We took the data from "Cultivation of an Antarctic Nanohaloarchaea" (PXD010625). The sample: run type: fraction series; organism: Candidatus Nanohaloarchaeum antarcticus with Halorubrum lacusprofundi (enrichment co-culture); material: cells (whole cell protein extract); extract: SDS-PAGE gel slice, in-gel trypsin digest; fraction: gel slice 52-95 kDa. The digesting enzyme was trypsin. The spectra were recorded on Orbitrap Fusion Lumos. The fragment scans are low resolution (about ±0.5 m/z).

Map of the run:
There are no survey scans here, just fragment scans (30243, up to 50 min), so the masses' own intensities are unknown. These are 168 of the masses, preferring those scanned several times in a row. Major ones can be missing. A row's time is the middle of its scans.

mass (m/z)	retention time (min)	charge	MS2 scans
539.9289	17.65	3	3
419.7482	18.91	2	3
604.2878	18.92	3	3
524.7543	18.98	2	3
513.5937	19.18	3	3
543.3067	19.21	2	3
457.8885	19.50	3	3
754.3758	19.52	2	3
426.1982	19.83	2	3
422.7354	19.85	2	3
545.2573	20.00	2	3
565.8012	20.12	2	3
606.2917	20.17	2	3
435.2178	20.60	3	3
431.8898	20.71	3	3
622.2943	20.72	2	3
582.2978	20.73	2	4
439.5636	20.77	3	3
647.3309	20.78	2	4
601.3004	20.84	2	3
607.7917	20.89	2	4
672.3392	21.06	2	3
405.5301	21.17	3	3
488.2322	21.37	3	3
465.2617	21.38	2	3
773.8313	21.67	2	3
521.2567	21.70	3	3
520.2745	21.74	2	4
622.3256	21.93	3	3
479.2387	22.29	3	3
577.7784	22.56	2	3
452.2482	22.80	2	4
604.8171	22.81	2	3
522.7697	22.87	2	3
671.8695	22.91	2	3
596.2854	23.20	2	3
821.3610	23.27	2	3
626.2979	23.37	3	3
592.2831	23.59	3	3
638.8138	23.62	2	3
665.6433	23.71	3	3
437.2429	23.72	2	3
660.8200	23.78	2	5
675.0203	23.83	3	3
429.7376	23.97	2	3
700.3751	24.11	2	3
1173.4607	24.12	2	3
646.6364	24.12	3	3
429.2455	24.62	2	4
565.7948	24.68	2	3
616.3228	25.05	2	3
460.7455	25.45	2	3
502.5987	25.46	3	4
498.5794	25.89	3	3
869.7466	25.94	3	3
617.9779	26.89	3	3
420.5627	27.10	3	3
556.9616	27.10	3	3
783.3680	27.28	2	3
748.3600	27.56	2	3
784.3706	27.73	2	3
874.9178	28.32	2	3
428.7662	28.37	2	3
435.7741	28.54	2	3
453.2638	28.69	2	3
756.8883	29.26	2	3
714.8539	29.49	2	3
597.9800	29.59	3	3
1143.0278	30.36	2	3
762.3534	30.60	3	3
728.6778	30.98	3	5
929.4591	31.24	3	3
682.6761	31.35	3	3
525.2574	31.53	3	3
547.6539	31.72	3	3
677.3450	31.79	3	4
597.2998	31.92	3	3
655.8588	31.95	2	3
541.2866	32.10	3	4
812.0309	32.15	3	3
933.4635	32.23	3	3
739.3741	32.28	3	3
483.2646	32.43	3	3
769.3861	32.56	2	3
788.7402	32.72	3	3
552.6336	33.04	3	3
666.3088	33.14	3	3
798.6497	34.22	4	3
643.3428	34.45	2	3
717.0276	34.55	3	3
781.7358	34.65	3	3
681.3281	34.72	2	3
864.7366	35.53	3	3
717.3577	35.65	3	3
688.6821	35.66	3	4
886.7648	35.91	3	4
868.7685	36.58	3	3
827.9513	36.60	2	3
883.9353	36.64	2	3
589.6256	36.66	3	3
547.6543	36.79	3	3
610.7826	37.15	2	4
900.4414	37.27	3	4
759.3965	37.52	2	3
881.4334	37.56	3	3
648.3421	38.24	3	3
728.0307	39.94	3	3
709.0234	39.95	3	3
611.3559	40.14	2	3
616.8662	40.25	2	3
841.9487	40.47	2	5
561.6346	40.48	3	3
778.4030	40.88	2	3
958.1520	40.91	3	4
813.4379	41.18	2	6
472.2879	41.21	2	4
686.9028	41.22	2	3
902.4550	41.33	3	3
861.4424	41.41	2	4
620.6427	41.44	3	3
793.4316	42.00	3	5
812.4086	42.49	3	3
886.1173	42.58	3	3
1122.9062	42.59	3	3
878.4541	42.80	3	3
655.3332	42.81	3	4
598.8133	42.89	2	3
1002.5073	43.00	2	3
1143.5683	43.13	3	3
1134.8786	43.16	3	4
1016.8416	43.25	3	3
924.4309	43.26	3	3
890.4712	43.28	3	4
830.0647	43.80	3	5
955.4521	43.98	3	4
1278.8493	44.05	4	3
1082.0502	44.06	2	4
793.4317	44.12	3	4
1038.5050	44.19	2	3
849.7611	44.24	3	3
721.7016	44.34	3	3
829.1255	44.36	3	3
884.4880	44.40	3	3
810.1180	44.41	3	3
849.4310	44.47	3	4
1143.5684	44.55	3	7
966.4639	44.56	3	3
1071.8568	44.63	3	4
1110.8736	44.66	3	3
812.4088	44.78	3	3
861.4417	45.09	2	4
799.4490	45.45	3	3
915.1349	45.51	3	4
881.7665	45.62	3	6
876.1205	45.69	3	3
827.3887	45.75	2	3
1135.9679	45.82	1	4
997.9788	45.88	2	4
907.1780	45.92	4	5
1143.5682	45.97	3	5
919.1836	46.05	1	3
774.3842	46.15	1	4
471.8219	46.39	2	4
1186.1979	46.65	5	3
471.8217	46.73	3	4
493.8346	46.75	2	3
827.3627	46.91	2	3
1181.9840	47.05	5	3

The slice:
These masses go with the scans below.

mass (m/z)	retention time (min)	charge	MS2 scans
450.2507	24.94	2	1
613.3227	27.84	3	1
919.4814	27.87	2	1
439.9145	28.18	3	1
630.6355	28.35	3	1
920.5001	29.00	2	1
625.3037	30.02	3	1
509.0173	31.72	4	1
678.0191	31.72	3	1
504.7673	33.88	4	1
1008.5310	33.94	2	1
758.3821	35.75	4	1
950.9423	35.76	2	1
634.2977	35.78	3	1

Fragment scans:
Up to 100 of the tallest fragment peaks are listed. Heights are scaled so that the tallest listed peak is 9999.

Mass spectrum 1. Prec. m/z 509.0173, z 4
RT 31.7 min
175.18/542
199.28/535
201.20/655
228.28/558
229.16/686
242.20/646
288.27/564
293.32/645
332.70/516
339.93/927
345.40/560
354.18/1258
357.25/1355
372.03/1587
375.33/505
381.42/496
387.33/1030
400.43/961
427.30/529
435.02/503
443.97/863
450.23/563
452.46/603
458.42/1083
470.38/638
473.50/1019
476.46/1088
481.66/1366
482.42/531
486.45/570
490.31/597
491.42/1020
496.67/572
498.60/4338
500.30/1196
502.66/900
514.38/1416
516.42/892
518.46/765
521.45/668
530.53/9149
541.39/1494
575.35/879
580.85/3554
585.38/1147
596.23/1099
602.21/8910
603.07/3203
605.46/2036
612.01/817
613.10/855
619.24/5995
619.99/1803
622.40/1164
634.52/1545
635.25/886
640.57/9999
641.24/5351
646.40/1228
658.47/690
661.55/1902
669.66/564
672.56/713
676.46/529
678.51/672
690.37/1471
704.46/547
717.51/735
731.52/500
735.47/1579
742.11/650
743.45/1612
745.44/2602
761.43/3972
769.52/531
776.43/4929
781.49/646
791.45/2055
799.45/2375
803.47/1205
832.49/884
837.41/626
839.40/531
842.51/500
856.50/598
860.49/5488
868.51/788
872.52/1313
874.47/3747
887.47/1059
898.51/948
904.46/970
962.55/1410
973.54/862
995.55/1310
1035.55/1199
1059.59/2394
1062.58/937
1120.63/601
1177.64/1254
Peak labels:
| m/z | ion |
|---|---|
| 175.18 | y(1) |
| 345.40 | y(3) |
| 458.42 | y(4) |
| 605.46 | y(5) |
| 372.03 | y(6)^2+ |
| 799.45 | y(7) |
| 400.43 | y(7)^2+ |
| 962.55 | y(8) |
| 1059.59 | y(9) |
| 530.53 | y(9)^2+ |
| 354.18 | y(9)^3+ |
| 602.21 | y(16)^3+ |
| 640.57 | y(17)^3+ |
| 803.47 | b(7) |
| 874.47 | b(8) |
| 973.54 | b(9) |
| 781.49 | y(7)-H2O |
| 856.50 | b(8)-H2O |
| 201.20 | a(2) |
Peptide candidates:
1) IDGFRVDAVPYGHM[Oxidation]LVAR isolated at M+1: 0.99

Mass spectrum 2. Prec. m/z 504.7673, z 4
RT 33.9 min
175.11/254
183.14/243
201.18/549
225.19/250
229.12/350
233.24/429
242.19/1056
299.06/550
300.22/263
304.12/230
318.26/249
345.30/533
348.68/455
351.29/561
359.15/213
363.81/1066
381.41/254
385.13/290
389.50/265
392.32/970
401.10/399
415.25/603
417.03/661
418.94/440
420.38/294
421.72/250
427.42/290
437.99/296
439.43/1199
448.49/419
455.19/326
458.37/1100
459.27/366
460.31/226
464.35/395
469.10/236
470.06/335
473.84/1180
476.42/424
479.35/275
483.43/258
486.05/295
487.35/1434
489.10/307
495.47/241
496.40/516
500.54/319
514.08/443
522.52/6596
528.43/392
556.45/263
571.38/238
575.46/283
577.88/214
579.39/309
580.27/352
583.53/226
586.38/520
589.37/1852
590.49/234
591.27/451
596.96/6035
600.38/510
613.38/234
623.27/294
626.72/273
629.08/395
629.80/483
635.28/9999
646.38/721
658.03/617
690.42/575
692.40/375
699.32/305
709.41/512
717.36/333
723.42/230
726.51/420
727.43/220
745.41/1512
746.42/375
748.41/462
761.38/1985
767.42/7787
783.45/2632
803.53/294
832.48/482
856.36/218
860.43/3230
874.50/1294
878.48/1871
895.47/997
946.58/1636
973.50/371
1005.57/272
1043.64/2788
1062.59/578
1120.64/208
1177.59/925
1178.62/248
Peak labels:
| m/z | ion |
|---|---|
| 175.11 | y(1) |
| 345.30 | y(3) |
| 458.37 | y(4) |
| 726.51 | y(6) |
| 363.81 | y(6)^2+ |
| 783.45 | y(7) |
| 392.32 | y(7)^2+ |
| 946.58 | y(8) |
| 473.84 | y(8)^2+ |
| 1043.64 | y(9) |
| 522.52 | y(9)^2+ |
| 596.96 | y(16)^3+ |
| 635.28 | y(17)^3+ |
| 229.12 | b(2) |
| 803.53 | b(7) |
| 874.50 | b(8) |
| 973.50 | b(9) |
| 487.35 | b(9)^2+ |
| 709.41 | y(6)-NH3 |
| 415.25 | b(4)-H2O |
| 201.18 | a(2) |
| 589.37 | y(5) or b(5) |
| 459.27 | y(4) 13C |
| 727.43 | y(6) 13C |
Peptide candidates:
1) IDGFRVDAVPYGHMLVAR: 0.99

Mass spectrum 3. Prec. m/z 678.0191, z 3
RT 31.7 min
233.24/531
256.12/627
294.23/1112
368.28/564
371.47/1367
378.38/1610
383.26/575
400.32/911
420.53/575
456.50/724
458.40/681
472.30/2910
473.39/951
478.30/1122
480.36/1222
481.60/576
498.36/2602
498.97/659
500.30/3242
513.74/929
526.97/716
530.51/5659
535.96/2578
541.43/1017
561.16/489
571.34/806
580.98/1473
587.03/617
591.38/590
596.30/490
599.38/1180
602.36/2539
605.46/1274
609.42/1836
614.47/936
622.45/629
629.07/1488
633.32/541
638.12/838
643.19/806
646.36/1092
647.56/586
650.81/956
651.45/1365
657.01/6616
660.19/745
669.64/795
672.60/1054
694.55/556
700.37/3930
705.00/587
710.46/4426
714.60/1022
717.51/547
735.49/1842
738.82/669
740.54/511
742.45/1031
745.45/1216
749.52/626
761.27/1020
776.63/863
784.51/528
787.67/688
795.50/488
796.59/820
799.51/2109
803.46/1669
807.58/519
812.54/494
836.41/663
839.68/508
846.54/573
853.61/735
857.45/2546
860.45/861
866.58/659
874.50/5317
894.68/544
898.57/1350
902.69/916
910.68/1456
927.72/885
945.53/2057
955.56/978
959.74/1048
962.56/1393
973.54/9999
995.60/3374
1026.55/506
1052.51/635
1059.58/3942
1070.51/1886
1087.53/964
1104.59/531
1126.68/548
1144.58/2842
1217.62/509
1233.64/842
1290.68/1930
Relative to scan 2, this peptide measures about 16.00 Da heavier. Shared peaks include that scan's b(7), b(8), b(9) and y(4). Moved by the same mass, divided by the ion's charge: that scan's y(6) to 742.45, y(7) to 799.51, y(7)^2+ to 400.32, y(8) to 962.56, y(9) to 1059.58.
Peak labels:
| m/z | ion |
|---|---|
| 458.40 | y(4) |
| 605.46 | y(5) |
| 742.45 | y(6) |
| 799.51 | y(7) |
| 400.32 | y(7)^2+ |
| 962.56 | y(8) |
| 1059.58 | y(9) |
| 530.51 | y(9)^2+ |
| 902.69 | y(16)^2+ |
| 602.36 | y(16)^3+ |
| 803.46 | b(7) |
| 874.50 | b(8) |
| 973.54 | b(9) |
| 1070.51 | b(10) |
| 535.96 | b(10)^2+ |
| 1233.64 | b(11) |
| 1290.68 | b(12) |
| 714.60 | b(13)^2+ |
| 945.53 | y(8)-NH3 |
| 571.34 | b(5)-H2O |
| 857.45 | b(8)-NH3 |
| 955.56 | b(9)-H2O |
| 478.30 | b(9)-H2O^2+ |
Peptide candidates:
1) IDGFRVDAVPYGHM[Oxidation]LVAR: 0.99

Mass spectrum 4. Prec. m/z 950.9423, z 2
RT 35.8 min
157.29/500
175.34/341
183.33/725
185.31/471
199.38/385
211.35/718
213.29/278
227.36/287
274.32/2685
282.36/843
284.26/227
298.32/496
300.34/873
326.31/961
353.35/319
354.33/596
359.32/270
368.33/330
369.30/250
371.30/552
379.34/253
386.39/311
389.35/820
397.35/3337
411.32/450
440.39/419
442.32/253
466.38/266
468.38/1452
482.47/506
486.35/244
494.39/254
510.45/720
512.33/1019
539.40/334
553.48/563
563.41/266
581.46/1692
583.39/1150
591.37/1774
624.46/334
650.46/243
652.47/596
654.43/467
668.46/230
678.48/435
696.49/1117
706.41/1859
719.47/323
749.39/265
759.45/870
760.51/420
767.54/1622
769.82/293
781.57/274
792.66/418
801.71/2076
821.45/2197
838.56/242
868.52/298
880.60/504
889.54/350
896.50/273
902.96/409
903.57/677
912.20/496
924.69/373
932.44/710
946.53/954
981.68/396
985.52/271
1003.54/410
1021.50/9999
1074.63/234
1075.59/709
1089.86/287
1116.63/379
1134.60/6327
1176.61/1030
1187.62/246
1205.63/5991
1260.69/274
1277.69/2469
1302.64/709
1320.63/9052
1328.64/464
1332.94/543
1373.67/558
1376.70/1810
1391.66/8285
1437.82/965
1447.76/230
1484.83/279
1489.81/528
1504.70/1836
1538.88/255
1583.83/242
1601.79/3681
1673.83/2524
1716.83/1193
Peak labels:
| m/z | ion |
|---|---|
| 175.34 | y(1) |
| 274.32 | y(2) |
| 389.35 | y(3) |
| 591.37 | y(5) |
| 706.41 | y(6) |
| 821.45 | y(7) |
| 1021.50 | y(9) |
| 1134.60 | y(10) |
| 1205.63 | y(11) |
| 1320.63 | y(12) |
| 1391.66 | y(13) |
| 1504.70 | y(14) |
| 1601.79 | y(15) |
| 801.71 | y(15)^2+ |
| 1716.83 | y(16) |
| 185.31 | b(2) |
| 300.34 | b(3) |
| 397.35 | b(4) |
| 510.45 | b(5) |
| 581.46 | b(6) |
| 696.49 | b(7) |
| 767.54 | b(8) |
| 880.60 | b(9) |
| 371.30 | y(3)-H2O |
| 486.35 | y(4)-H2O |
| 932.44 | y(8)-H2O |
| 1003.54 | y(9)-H2O |
| 1116.63 | y(10)-H2O |
| 1187.62 | y(11)-H2O |
| 1302.64 | y(12)-H2O |
| 1373.67 | y(13)-H2O |
| 1583.83 | y(15)-H2O |
| 282.36 | b(3)-H2O |
| 379.34 | b(4)-H2O |
| 563.41 | b(6)-H2O |
| 678.48 | b(7)-H2O |
| 749.39 | b(8)-H2O |
| 482.47 | a(5) |
| 553.48 | a(6) |
| 668.46 | a(7) |
Peptide candidates:
1) AIDPLADALAEDDSDDVR: 0.99

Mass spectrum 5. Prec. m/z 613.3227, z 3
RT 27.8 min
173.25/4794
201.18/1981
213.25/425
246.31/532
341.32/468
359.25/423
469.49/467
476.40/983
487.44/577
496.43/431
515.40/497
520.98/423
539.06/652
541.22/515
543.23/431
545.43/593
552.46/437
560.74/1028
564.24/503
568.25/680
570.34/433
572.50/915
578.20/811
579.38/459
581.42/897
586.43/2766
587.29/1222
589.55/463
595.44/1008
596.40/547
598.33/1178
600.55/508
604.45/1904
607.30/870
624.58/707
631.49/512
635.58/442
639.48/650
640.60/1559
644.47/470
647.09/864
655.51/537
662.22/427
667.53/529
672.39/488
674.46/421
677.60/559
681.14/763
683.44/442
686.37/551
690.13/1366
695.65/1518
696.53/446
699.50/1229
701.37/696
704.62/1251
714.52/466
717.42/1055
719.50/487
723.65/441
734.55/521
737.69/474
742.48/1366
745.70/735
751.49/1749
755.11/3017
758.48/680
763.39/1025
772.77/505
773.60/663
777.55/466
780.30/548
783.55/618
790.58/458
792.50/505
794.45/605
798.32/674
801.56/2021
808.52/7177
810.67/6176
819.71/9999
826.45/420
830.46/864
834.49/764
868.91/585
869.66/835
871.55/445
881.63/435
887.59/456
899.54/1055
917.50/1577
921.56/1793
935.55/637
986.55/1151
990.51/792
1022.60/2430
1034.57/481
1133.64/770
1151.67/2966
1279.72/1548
Peak labels:
| m/z | ion |
|---|---|
| 246.31 | y(2) |
| 476.40 | y(4) |
| 604.45 | y(5) |
| 751.49 | y(6) |
| 808.52 | y(7) |
| 921.56 | y(8) |
| 1022.60 | y(9) |
| 1151.67 | y(10) |
| 1279.72 | y(11) |
| 640.60 | y(11)^2+ |
| 704.62 | y(12)^2+ |
| 755.11 | y(13)^2+ |
| 819.71 | y(14)^2+ |
| 201.18 | b(2) |
| 917.50 | b(8) |
| 586.43 | y(5)-H2O |
| 695.65 | y(12)-H2O^2+ |
| 810.67 | y(14)-H2O^2+ |
| 899.54 | b(8)-H2O |
| 173.25 | a(2) |
| 587.29 | y(5)-H2O 13C |
Peptide candidates:
1) TVETQKETLGFQTEVK: 0.99

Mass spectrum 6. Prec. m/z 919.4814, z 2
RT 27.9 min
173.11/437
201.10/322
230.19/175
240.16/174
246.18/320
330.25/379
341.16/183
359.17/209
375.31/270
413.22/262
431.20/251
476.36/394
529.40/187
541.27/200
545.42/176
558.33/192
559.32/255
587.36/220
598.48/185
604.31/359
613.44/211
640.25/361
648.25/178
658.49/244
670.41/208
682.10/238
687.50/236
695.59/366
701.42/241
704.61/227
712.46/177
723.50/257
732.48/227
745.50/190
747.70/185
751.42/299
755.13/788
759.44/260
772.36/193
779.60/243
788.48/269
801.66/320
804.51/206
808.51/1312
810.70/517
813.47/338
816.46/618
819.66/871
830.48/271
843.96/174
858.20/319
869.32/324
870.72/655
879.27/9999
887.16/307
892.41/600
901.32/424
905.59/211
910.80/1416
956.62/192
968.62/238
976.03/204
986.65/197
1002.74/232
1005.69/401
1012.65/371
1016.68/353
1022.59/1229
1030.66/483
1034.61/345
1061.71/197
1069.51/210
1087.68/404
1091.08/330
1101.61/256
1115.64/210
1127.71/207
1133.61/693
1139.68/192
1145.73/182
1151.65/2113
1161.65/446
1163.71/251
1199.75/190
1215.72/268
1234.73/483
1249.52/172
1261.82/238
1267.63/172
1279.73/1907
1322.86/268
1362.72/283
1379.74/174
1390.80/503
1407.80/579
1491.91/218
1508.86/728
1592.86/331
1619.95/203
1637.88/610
Same neutral mass as scan 5, in a different charge state and at about the same time. Shared peaks include that scan's y(4), y(5), y(6), y(7), y(9), y(10), y(11) and y(14)^2+.
Peak labels:
| m/z | ion |
|---|---|
| 246.18 | y(2) |
| 375.31 | y(3) |
| 476.36 | y(4) |
| 604.31 | y(5) |
| 751.42 | y(6) |
| 808.51 | y(7) |
| 1022.59 | y(9) |
| 1151.65 | y(10) |
| 1279.73 | y(11) |
| 1407.80 | y(12) |
| 1508.86 | y(13) |
| 1637.88 | y(14) |
| 819.66 | y(14)^2+ |
| 201.10 | b(2) |
| 330.25 | b(3) |
| 431.20 | b(4) |
| 559.32 | b(5) |
| 687.50 | b(6) |
| 816.46 | b(7) |
| 1030.66 | b(9) |
| 1087.68 | b(10) |
| 1234.73 | b(11) |
| 1362.72 | b(12) |
| 1592.86 | b(14) |
| 587.36 | y(5)-NH3 |
| 1133.61 | y(10)-H2O |
| 1261.82 | y(11)-H2O |
| 1390.80 | y(12)-NH3 |
| 1491.91 | y(13)-NH3 |
| 1619.95 | y(14)-H2O |
| 413.22 | b(4)-H2O |
| 541.27 | b(5)-H2O |
| 670.41 | b(6)-NH3 |
| 1012.65 | b(9)-H2O |
| 1069.51 | b(10)-H2O |
| 173.11 | a(2) |
| 788.48 | a(7) |
| 910.80 | precursor-H2O^2+ |
Peptide candidates:
1) TVETQKETLGFQTEVK: 0.99

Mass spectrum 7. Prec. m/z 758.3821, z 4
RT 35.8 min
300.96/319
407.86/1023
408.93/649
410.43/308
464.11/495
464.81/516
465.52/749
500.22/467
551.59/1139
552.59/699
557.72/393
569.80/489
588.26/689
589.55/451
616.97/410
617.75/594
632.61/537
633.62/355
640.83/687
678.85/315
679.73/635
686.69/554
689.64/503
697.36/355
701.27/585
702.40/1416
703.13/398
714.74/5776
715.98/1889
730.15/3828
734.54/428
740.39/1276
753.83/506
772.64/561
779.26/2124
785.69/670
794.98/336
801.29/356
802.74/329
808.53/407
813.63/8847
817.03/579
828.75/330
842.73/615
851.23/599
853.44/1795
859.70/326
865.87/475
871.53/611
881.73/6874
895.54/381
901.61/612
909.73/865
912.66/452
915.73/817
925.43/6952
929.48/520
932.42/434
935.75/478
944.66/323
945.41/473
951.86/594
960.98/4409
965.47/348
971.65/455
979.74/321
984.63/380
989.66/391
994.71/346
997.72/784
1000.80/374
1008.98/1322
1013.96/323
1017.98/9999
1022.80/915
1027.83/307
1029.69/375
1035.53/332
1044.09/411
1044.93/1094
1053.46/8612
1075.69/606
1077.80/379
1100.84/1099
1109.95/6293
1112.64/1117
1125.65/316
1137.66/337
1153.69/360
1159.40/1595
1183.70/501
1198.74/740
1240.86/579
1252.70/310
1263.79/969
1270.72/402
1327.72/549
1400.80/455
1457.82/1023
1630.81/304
Peak labels:
| m/z | ion |
|---|---|
| 859.70 | y(8) |
| 1077.80 | y(10) |
| 1263.79 | y(12) |
| 1400.80 | y(13) |
| 1457.82 | y(14) |
| 779.26 | y(15)^2+ |
| 1017.98 | y(20)^2+ |
| 1053.46 | y(21)^2+ |
| 1109.95 | y(22)^2+ |
| 740.39 | y(22)^3+ |
| 1159.40 | y(23)^2+ |
| 1240.86 | y(24)^2+ |
| 551.59 | b(6) |
| 714.74 | b(7) |
| 813.63 | b(8) |
| 997.72 | b(10) |
| 1112.64 | b(11) |
| 1183.70 | b(12) |
| 1270.72 | b(13) |
| 1327.72 | b(14) |
| 1630.81 | b(17) |
| 909.73 | b(27)^3+ |
| 915.73 | y(18)-H2O^2+ |
| 1100.84 | y(22)-H2O^2+ |
| 979.74 | b(10)-H2O |
| 1008.98 | y(20)-H2O^2+ or y(20)-NH3^2+ |
Peptide candidates:
1) HVGADAYVLADASGFVGHGEAFRDAIVSAK: 0.99

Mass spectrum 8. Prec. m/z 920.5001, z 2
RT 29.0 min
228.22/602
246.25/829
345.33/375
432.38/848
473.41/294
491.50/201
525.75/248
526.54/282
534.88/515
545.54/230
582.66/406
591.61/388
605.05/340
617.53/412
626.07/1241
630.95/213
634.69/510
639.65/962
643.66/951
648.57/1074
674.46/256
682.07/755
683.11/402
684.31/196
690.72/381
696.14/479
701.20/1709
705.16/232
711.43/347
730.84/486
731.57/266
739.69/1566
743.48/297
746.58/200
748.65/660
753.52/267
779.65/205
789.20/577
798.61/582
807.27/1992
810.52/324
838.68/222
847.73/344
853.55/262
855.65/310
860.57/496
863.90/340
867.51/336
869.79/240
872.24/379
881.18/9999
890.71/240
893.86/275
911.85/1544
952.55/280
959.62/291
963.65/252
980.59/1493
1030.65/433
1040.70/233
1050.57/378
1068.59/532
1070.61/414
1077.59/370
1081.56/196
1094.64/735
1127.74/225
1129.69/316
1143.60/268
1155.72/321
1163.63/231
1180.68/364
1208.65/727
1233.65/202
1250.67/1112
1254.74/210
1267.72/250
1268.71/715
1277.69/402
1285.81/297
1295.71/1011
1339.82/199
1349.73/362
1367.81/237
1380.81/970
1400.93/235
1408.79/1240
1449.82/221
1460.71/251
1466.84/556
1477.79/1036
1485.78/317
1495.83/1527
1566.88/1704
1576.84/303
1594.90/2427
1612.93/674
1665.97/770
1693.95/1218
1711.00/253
Peak labels:
| m/z | ion |
|---|---|
| 246.25 | y(2) |
| 345.33 | y(3) |
| 432.38 | y(4) |
| 545.54 | y(5) |
| 746.58 | y(7) |
| 860.57 | y(8) |
| 959.62 | y(9) |
| 1030.65 | y(10) |
| 1129.69 | y(11) |
| 1285.81 | y(12) |
| 643.66 | y(12)^2+ |
| 1400.93 | y(13) |
| 701.20 | y(13)^2+ |
| 1612.93 | y(15) |
| 807.27 | y(15)^2+ |
| 711.43 | b(6) |
| 810.52 | b(7) |
| 980.59 | b(9) |
| 1094.64 | b(10) |
| 1208.65 | b(11) |
| 1295.71 | b(12) |
| 648.57 | b(12)^2+ |
| 1408.79 | b(13) |
| 1495.83 | b(14) |
| 1594.90 | b(15) |
| 1693.95 | b(16) |
| 1268.71 | y(12)-NH3 |
| 963.65 | b(9)-NH3 |
| 1077.59 | b(10)-NH3 |
| 1277.69 | b(12)-H2O |
| 1477.79 | b(14)-H2O |
| 1576.84 | b(15)-H2O |
| 853.55 | a(8) |
| 952.55 | a(9) |
| 1180.68 | a(11) |
| 1380.81 | a(13) |
| 1566.88 | a(15) |
| 1665.97 | a(16) |
| 911.85 | precursor-H2O^2+ |
Peptide candidates:
1) LNPDDRVAVNNSLSVVK: 0.99

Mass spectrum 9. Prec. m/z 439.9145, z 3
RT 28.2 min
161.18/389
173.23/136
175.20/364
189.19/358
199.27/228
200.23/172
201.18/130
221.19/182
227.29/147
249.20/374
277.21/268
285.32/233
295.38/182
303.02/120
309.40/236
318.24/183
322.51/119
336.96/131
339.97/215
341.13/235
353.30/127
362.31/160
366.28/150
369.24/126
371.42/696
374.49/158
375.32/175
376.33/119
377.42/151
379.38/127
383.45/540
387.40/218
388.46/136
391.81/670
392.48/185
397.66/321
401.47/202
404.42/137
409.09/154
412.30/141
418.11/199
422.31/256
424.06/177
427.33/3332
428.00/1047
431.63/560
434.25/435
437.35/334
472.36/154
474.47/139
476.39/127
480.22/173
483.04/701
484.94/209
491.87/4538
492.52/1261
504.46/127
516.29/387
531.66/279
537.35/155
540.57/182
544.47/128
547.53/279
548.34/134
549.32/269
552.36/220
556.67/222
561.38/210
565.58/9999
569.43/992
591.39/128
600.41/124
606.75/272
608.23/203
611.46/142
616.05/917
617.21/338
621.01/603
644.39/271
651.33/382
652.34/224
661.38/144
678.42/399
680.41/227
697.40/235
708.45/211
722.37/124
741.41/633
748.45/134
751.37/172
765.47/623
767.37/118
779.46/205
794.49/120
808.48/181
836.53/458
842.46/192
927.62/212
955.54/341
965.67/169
Peak labels: no assignments
Peptide candidates: none found

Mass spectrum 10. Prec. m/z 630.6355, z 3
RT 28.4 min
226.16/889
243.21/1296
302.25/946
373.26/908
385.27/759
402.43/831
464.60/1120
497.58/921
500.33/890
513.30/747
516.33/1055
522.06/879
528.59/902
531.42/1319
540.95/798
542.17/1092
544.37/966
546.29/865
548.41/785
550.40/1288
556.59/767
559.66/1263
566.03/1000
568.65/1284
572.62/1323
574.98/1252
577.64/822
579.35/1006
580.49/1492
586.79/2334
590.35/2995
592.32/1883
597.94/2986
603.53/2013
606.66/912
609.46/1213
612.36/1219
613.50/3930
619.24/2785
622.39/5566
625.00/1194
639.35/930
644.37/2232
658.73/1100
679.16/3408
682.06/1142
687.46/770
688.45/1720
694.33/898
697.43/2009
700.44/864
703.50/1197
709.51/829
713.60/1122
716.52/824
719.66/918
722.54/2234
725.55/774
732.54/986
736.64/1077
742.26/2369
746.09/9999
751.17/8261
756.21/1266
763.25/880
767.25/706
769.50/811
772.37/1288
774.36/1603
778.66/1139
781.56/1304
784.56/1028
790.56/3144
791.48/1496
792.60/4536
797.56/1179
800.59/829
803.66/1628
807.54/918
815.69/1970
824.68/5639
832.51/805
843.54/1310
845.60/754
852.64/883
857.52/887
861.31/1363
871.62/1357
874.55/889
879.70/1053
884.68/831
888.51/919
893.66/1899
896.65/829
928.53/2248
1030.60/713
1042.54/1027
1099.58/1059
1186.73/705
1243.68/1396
Peak labels:
| m/z | ion |
|---|---|
| 402.43 | y(3) |
| 531.42 | y(4) |
| 644.37 | y(5) |
| 928.53 | y(7) |
| 1042.54 | y(8) |
| 522.06 | y(8)^2+ |
| 1186.73 | y(10) |
| 1243.68 | y(11) |
| 622.39 | y(11)^2+ |
| 679.16 | y(12)^2+ |
| 722.54 | y(13)^2+ |
| 751.17 | y(14)^2+ |
| 824.68 | y(15)^2+ |
| 888.51 | y(16)^2+ |
| 243.21 | b(2) |
| 385.27 | y(3)-NH3 |
| 613.50 | y(11)-H2O^2+ |
| 226.16 | b(2)-NH3 |
| 687.46 | b(7)-NH3 |
| 550.40 | b(11)^2+ or y(9)^2+ |
| 1099.58 | y(9) or b(11) |
| 625.00 | precursor-H2O^3+ |
Peptide candidates:
1) NQM[Oxidation]GSLGSGNHFLEVQR: 0.99

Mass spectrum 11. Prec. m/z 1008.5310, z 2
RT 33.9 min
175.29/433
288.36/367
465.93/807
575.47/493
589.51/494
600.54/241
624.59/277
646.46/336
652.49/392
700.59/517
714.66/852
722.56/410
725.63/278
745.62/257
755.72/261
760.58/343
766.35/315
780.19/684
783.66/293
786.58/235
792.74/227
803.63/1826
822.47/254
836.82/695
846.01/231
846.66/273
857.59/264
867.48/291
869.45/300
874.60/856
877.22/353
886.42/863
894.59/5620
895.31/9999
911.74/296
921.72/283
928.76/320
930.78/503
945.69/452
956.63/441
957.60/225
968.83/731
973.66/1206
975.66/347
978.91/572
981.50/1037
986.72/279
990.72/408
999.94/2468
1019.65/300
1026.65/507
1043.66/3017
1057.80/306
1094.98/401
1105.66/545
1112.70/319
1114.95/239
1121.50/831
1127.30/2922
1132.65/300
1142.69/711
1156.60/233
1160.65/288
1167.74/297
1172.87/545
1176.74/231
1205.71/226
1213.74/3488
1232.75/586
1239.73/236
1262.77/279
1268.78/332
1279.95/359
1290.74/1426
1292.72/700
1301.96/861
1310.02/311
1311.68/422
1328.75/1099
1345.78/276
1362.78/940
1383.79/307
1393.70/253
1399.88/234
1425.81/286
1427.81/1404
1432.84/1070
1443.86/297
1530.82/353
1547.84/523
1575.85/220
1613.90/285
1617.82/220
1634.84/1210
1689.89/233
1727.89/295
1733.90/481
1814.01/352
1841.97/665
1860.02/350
The same neutral mass as scan 2, at another charge and at about the same time. The peaks in common include scan 2's b(7), b(8), b(9), y(1) and y(9).
Peak labels:
| m/z | ion |
|---|---|
| 175.29 | y(1) |
| 1043.66 | y(9) |
| 1142.69 | y(10) |
| 1213.74 | y(11) |
| 1328.75 | y(12) |
| 894.59 | y(16)^2+ |
| 803.63 | b(7) |
| 874.60 | b(8) |
| 973.66 | b(9) |
| 1290.74 | b(12) |
| 1841.97 | b(17) |
| 1026.65 | y(9)-NH3 |
| 1311.68 | y(12)-NH3 |
| 786.58 | b(7)-NH3 |
| 857.59 | b(8)-NH3 |
| 956.63 | b(9)-NH3 |
| 1205.71 | a(11) |
| 1262.77 | a(12) |
| 1530.82 | a(14) |
| 1814.01 | a(17) |
| 714.66 | y(13)^2+ or b(13)^2+ |
| 1427.81 | y(13) or b(13) |
| 999.94 | precursor-H2O^2+ |
| 957.60 | b(9)-NH3 13C |
Peptide candidates:
1) IDGFRVDAVPYGHMLVAR: 0.99

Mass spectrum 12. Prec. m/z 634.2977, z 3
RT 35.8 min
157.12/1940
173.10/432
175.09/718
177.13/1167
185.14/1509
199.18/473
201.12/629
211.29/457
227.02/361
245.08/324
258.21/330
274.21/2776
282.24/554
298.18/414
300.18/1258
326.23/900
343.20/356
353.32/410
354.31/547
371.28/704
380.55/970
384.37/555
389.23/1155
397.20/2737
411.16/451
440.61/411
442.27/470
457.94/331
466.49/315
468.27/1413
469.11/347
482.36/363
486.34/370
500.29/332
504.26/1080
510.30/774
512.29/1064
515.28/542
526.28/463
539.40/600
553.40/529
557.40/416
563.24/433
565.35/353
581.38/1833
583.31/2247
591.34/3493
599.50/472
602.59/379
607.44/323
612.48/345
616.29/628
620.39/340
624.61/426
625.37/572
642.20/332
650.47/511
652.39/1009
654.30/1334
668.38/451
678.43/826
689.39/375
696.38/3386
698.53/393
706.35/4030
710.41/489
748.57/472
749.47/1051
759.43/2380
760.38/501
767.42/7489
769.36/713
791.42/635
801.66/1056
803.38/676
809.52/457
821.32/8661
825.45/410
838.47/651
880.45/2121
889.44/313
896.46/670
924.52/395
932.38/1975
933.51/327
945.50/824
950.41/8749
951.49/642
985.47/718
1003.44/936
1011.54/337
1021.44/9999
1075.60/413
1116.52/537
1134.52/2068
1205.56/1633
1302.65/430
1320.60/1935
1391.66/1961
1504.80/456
The same neutral mass as scan 4, in a different charge state and at about the same time. Recurring here: that scan's y(7), y(9), y(10), y(11), y(12), y(13), y(14) and y(15)^2+.
Peak labels:
| m/z | ion |
|---|---|
| 175.09 | y(1) |
| 274.21 | y(2) |
| 389.23 | y(3) |
| 504.26 | y(4) |
| 591.34 | y(5) |
| 706.35 | y(6) |
| 821.32 | y(7) |
| 411.16 | y(7)^2+ |
| 950.41 | y(8) |
| 1021.44 | y(9) |
| 1134.52 | y(10) |
| 1205.56 | y(11) |
| 1320.60 | y(12) |
| 1391.66 | y(13) |
| 1504.80 | y(14) |
| 801.66 | y(15)^2+ |
| 185.14 | b(2) |
| 300.18 | b(3) |
| 397.20 | b(4) |
| 510.30 | b(5) |
| 581.38 | b(6) |
| 767.42 | b(8) |
| 880.45 | b(9) |
| 371.28 | y(3)-H2O |
| 486.34 | y(4)-H2O |
| 803.38 | y(7)-H2O |
| 932.38 | y(8)-H2O |
| 1003.44 | y(9)-H2O |
| 1116.52 | y(10)-H2O |
| 678.43 | b(7)-H2O |
| 749.47 | b(8)-H2O |
| 482.36 | a(5) |
| 553.40 | a(6) |
| 668.38 | a(7) |
| 157.12 | a(2) or y(1)-H2O |
| 696.38 | b(7) or y(13)^2+ |
Peptide candidates:
1) AIDPLADALAEDDSDDVR: 0.99

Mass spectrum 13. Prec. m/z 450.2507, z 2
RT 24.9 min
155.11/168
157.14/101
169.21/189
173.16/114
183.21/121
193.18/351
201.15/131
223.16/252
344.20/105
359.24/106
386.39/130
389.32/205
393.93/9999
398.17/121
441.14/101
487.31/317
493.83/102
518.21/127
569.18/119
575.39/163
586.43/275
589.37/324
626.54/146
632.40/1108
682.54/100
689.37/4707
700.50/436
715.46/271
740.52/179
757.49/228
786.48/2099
Peak labels:
| m/z | ion |
|---|---|
| 389.32 | y(3) |
| 632.40 | y(6) |
| 689.37 | y(7) |
| 786.48 | y(8) |
| 393.93 | y(8)^2+ |
| 193.18 | b(2)-H2O |
Peptide candidates:
1) IPGGGELTR: 0.99

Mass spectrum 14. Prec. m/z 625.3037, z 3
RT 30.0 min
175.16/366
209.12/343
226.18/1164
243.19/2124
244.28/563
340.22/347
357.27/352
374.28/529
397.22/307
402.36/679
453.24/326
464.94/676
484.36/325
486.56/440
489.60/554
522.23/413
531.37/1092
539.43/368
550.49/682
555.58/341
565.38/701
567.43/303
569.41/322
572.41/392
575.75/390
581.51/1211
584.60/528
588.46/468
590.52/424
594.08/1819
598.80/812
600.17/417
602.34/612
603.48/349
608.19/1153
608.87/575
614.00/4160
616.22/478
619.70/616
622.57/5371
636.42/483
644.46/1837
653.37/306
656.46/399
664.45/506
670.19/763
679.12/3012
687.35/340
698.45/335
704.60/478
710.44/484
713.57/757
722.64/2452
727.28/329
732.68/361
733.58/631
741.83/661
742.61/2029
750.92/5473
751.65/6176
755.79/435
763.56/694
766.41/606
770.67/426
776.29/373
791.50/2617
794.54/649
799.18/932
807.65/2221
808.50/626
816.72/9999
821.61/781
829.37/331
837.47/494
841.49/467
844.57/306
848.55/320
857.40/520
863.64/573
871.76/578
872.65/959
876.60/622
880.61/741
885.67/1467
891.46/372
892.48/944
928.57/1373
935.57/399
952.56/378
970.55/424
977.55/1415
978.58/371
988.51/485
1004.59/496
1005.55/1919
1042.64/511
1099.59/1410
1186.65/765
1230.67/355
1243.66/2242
Relative to scan 10, this peptide measures about 16.00 Da lighter. Shared peaks include that scan's y(7), y(8), y(10), y(11), y(11)^2+, y(12)^2+, y(13)^2+ and y(14)^2+. Moved by the same mass, divided by the ion's charge: scan 10's y(15)^2+ to 816.72, y(16)^2+ to 880.61.
Peak labels:
| m/z | ion |
|---|---|
| 175.16 | y(1) |
| 402.36 | y(3) |
| 531.37 | y(4) |
| 644.46 | y(5) |
| 791.50 | y(6) |
| 928.57 | y(7) |
| 1042.64 | y(8) |
| 1099.59 | y(9) |
| 550.49 | y(9)^2+ |
| 1186.65 | y(10) |
| 594.08 | y(10)^2+ |
| 1243.66 | y(11) |
| 622.57 | y(11)^2+ |
| 679.12 | y(12)^2+ |
| 722.64 | y(13)^2+ |
| 750.92 | y(14)^2+ |
| 816.72 | y(15)^2+ |
| 880.61 | y(16)^2+ |
| 243.19 | b(2) |
| 374.28 | b(3) |
| 1230.67 | b(12) |
| 807.65 | y(15)-H2O^2+ |
| 226.18 | b(2)-NH3 |
Peptide candidates:
1) NQMGSLGSGNHFLEVQR: 0.99

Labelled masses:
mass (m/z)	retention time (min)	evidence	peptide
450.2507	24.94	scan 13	IPGGGELTR
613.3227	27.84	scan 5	TVETQKETLGFQTEVK
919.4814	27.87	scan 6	TVETQKETLGFQTEVK
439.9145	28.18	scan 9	no label
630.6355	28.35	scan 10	NQM[Oxidation]GSLGSGNHFLEVQR
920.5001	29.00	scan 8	LNPDDRVAVNNSLSVVK
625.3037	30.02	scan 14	NQMGSLGSGNHFLEVQR
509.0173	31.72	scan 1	IDGFRVDAVPYGHM[Oxidation]LVAR isolated at M+1
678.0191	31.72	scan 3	IDGFRVDAVPYGHM[Oxidation]LVAR
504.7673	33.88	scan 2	IDGFRVDAVPYGHMLVAR
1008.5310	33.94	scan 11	IDGFRVDAVPYGHMLVAR
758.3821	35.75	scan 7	HVGADAYVLADASGFVGHGEAFRDAIVSAK
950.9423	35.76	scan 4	AIDPLADALAEDDSDDVR
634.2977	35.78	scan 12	AIDPLADALAEDDSDDVR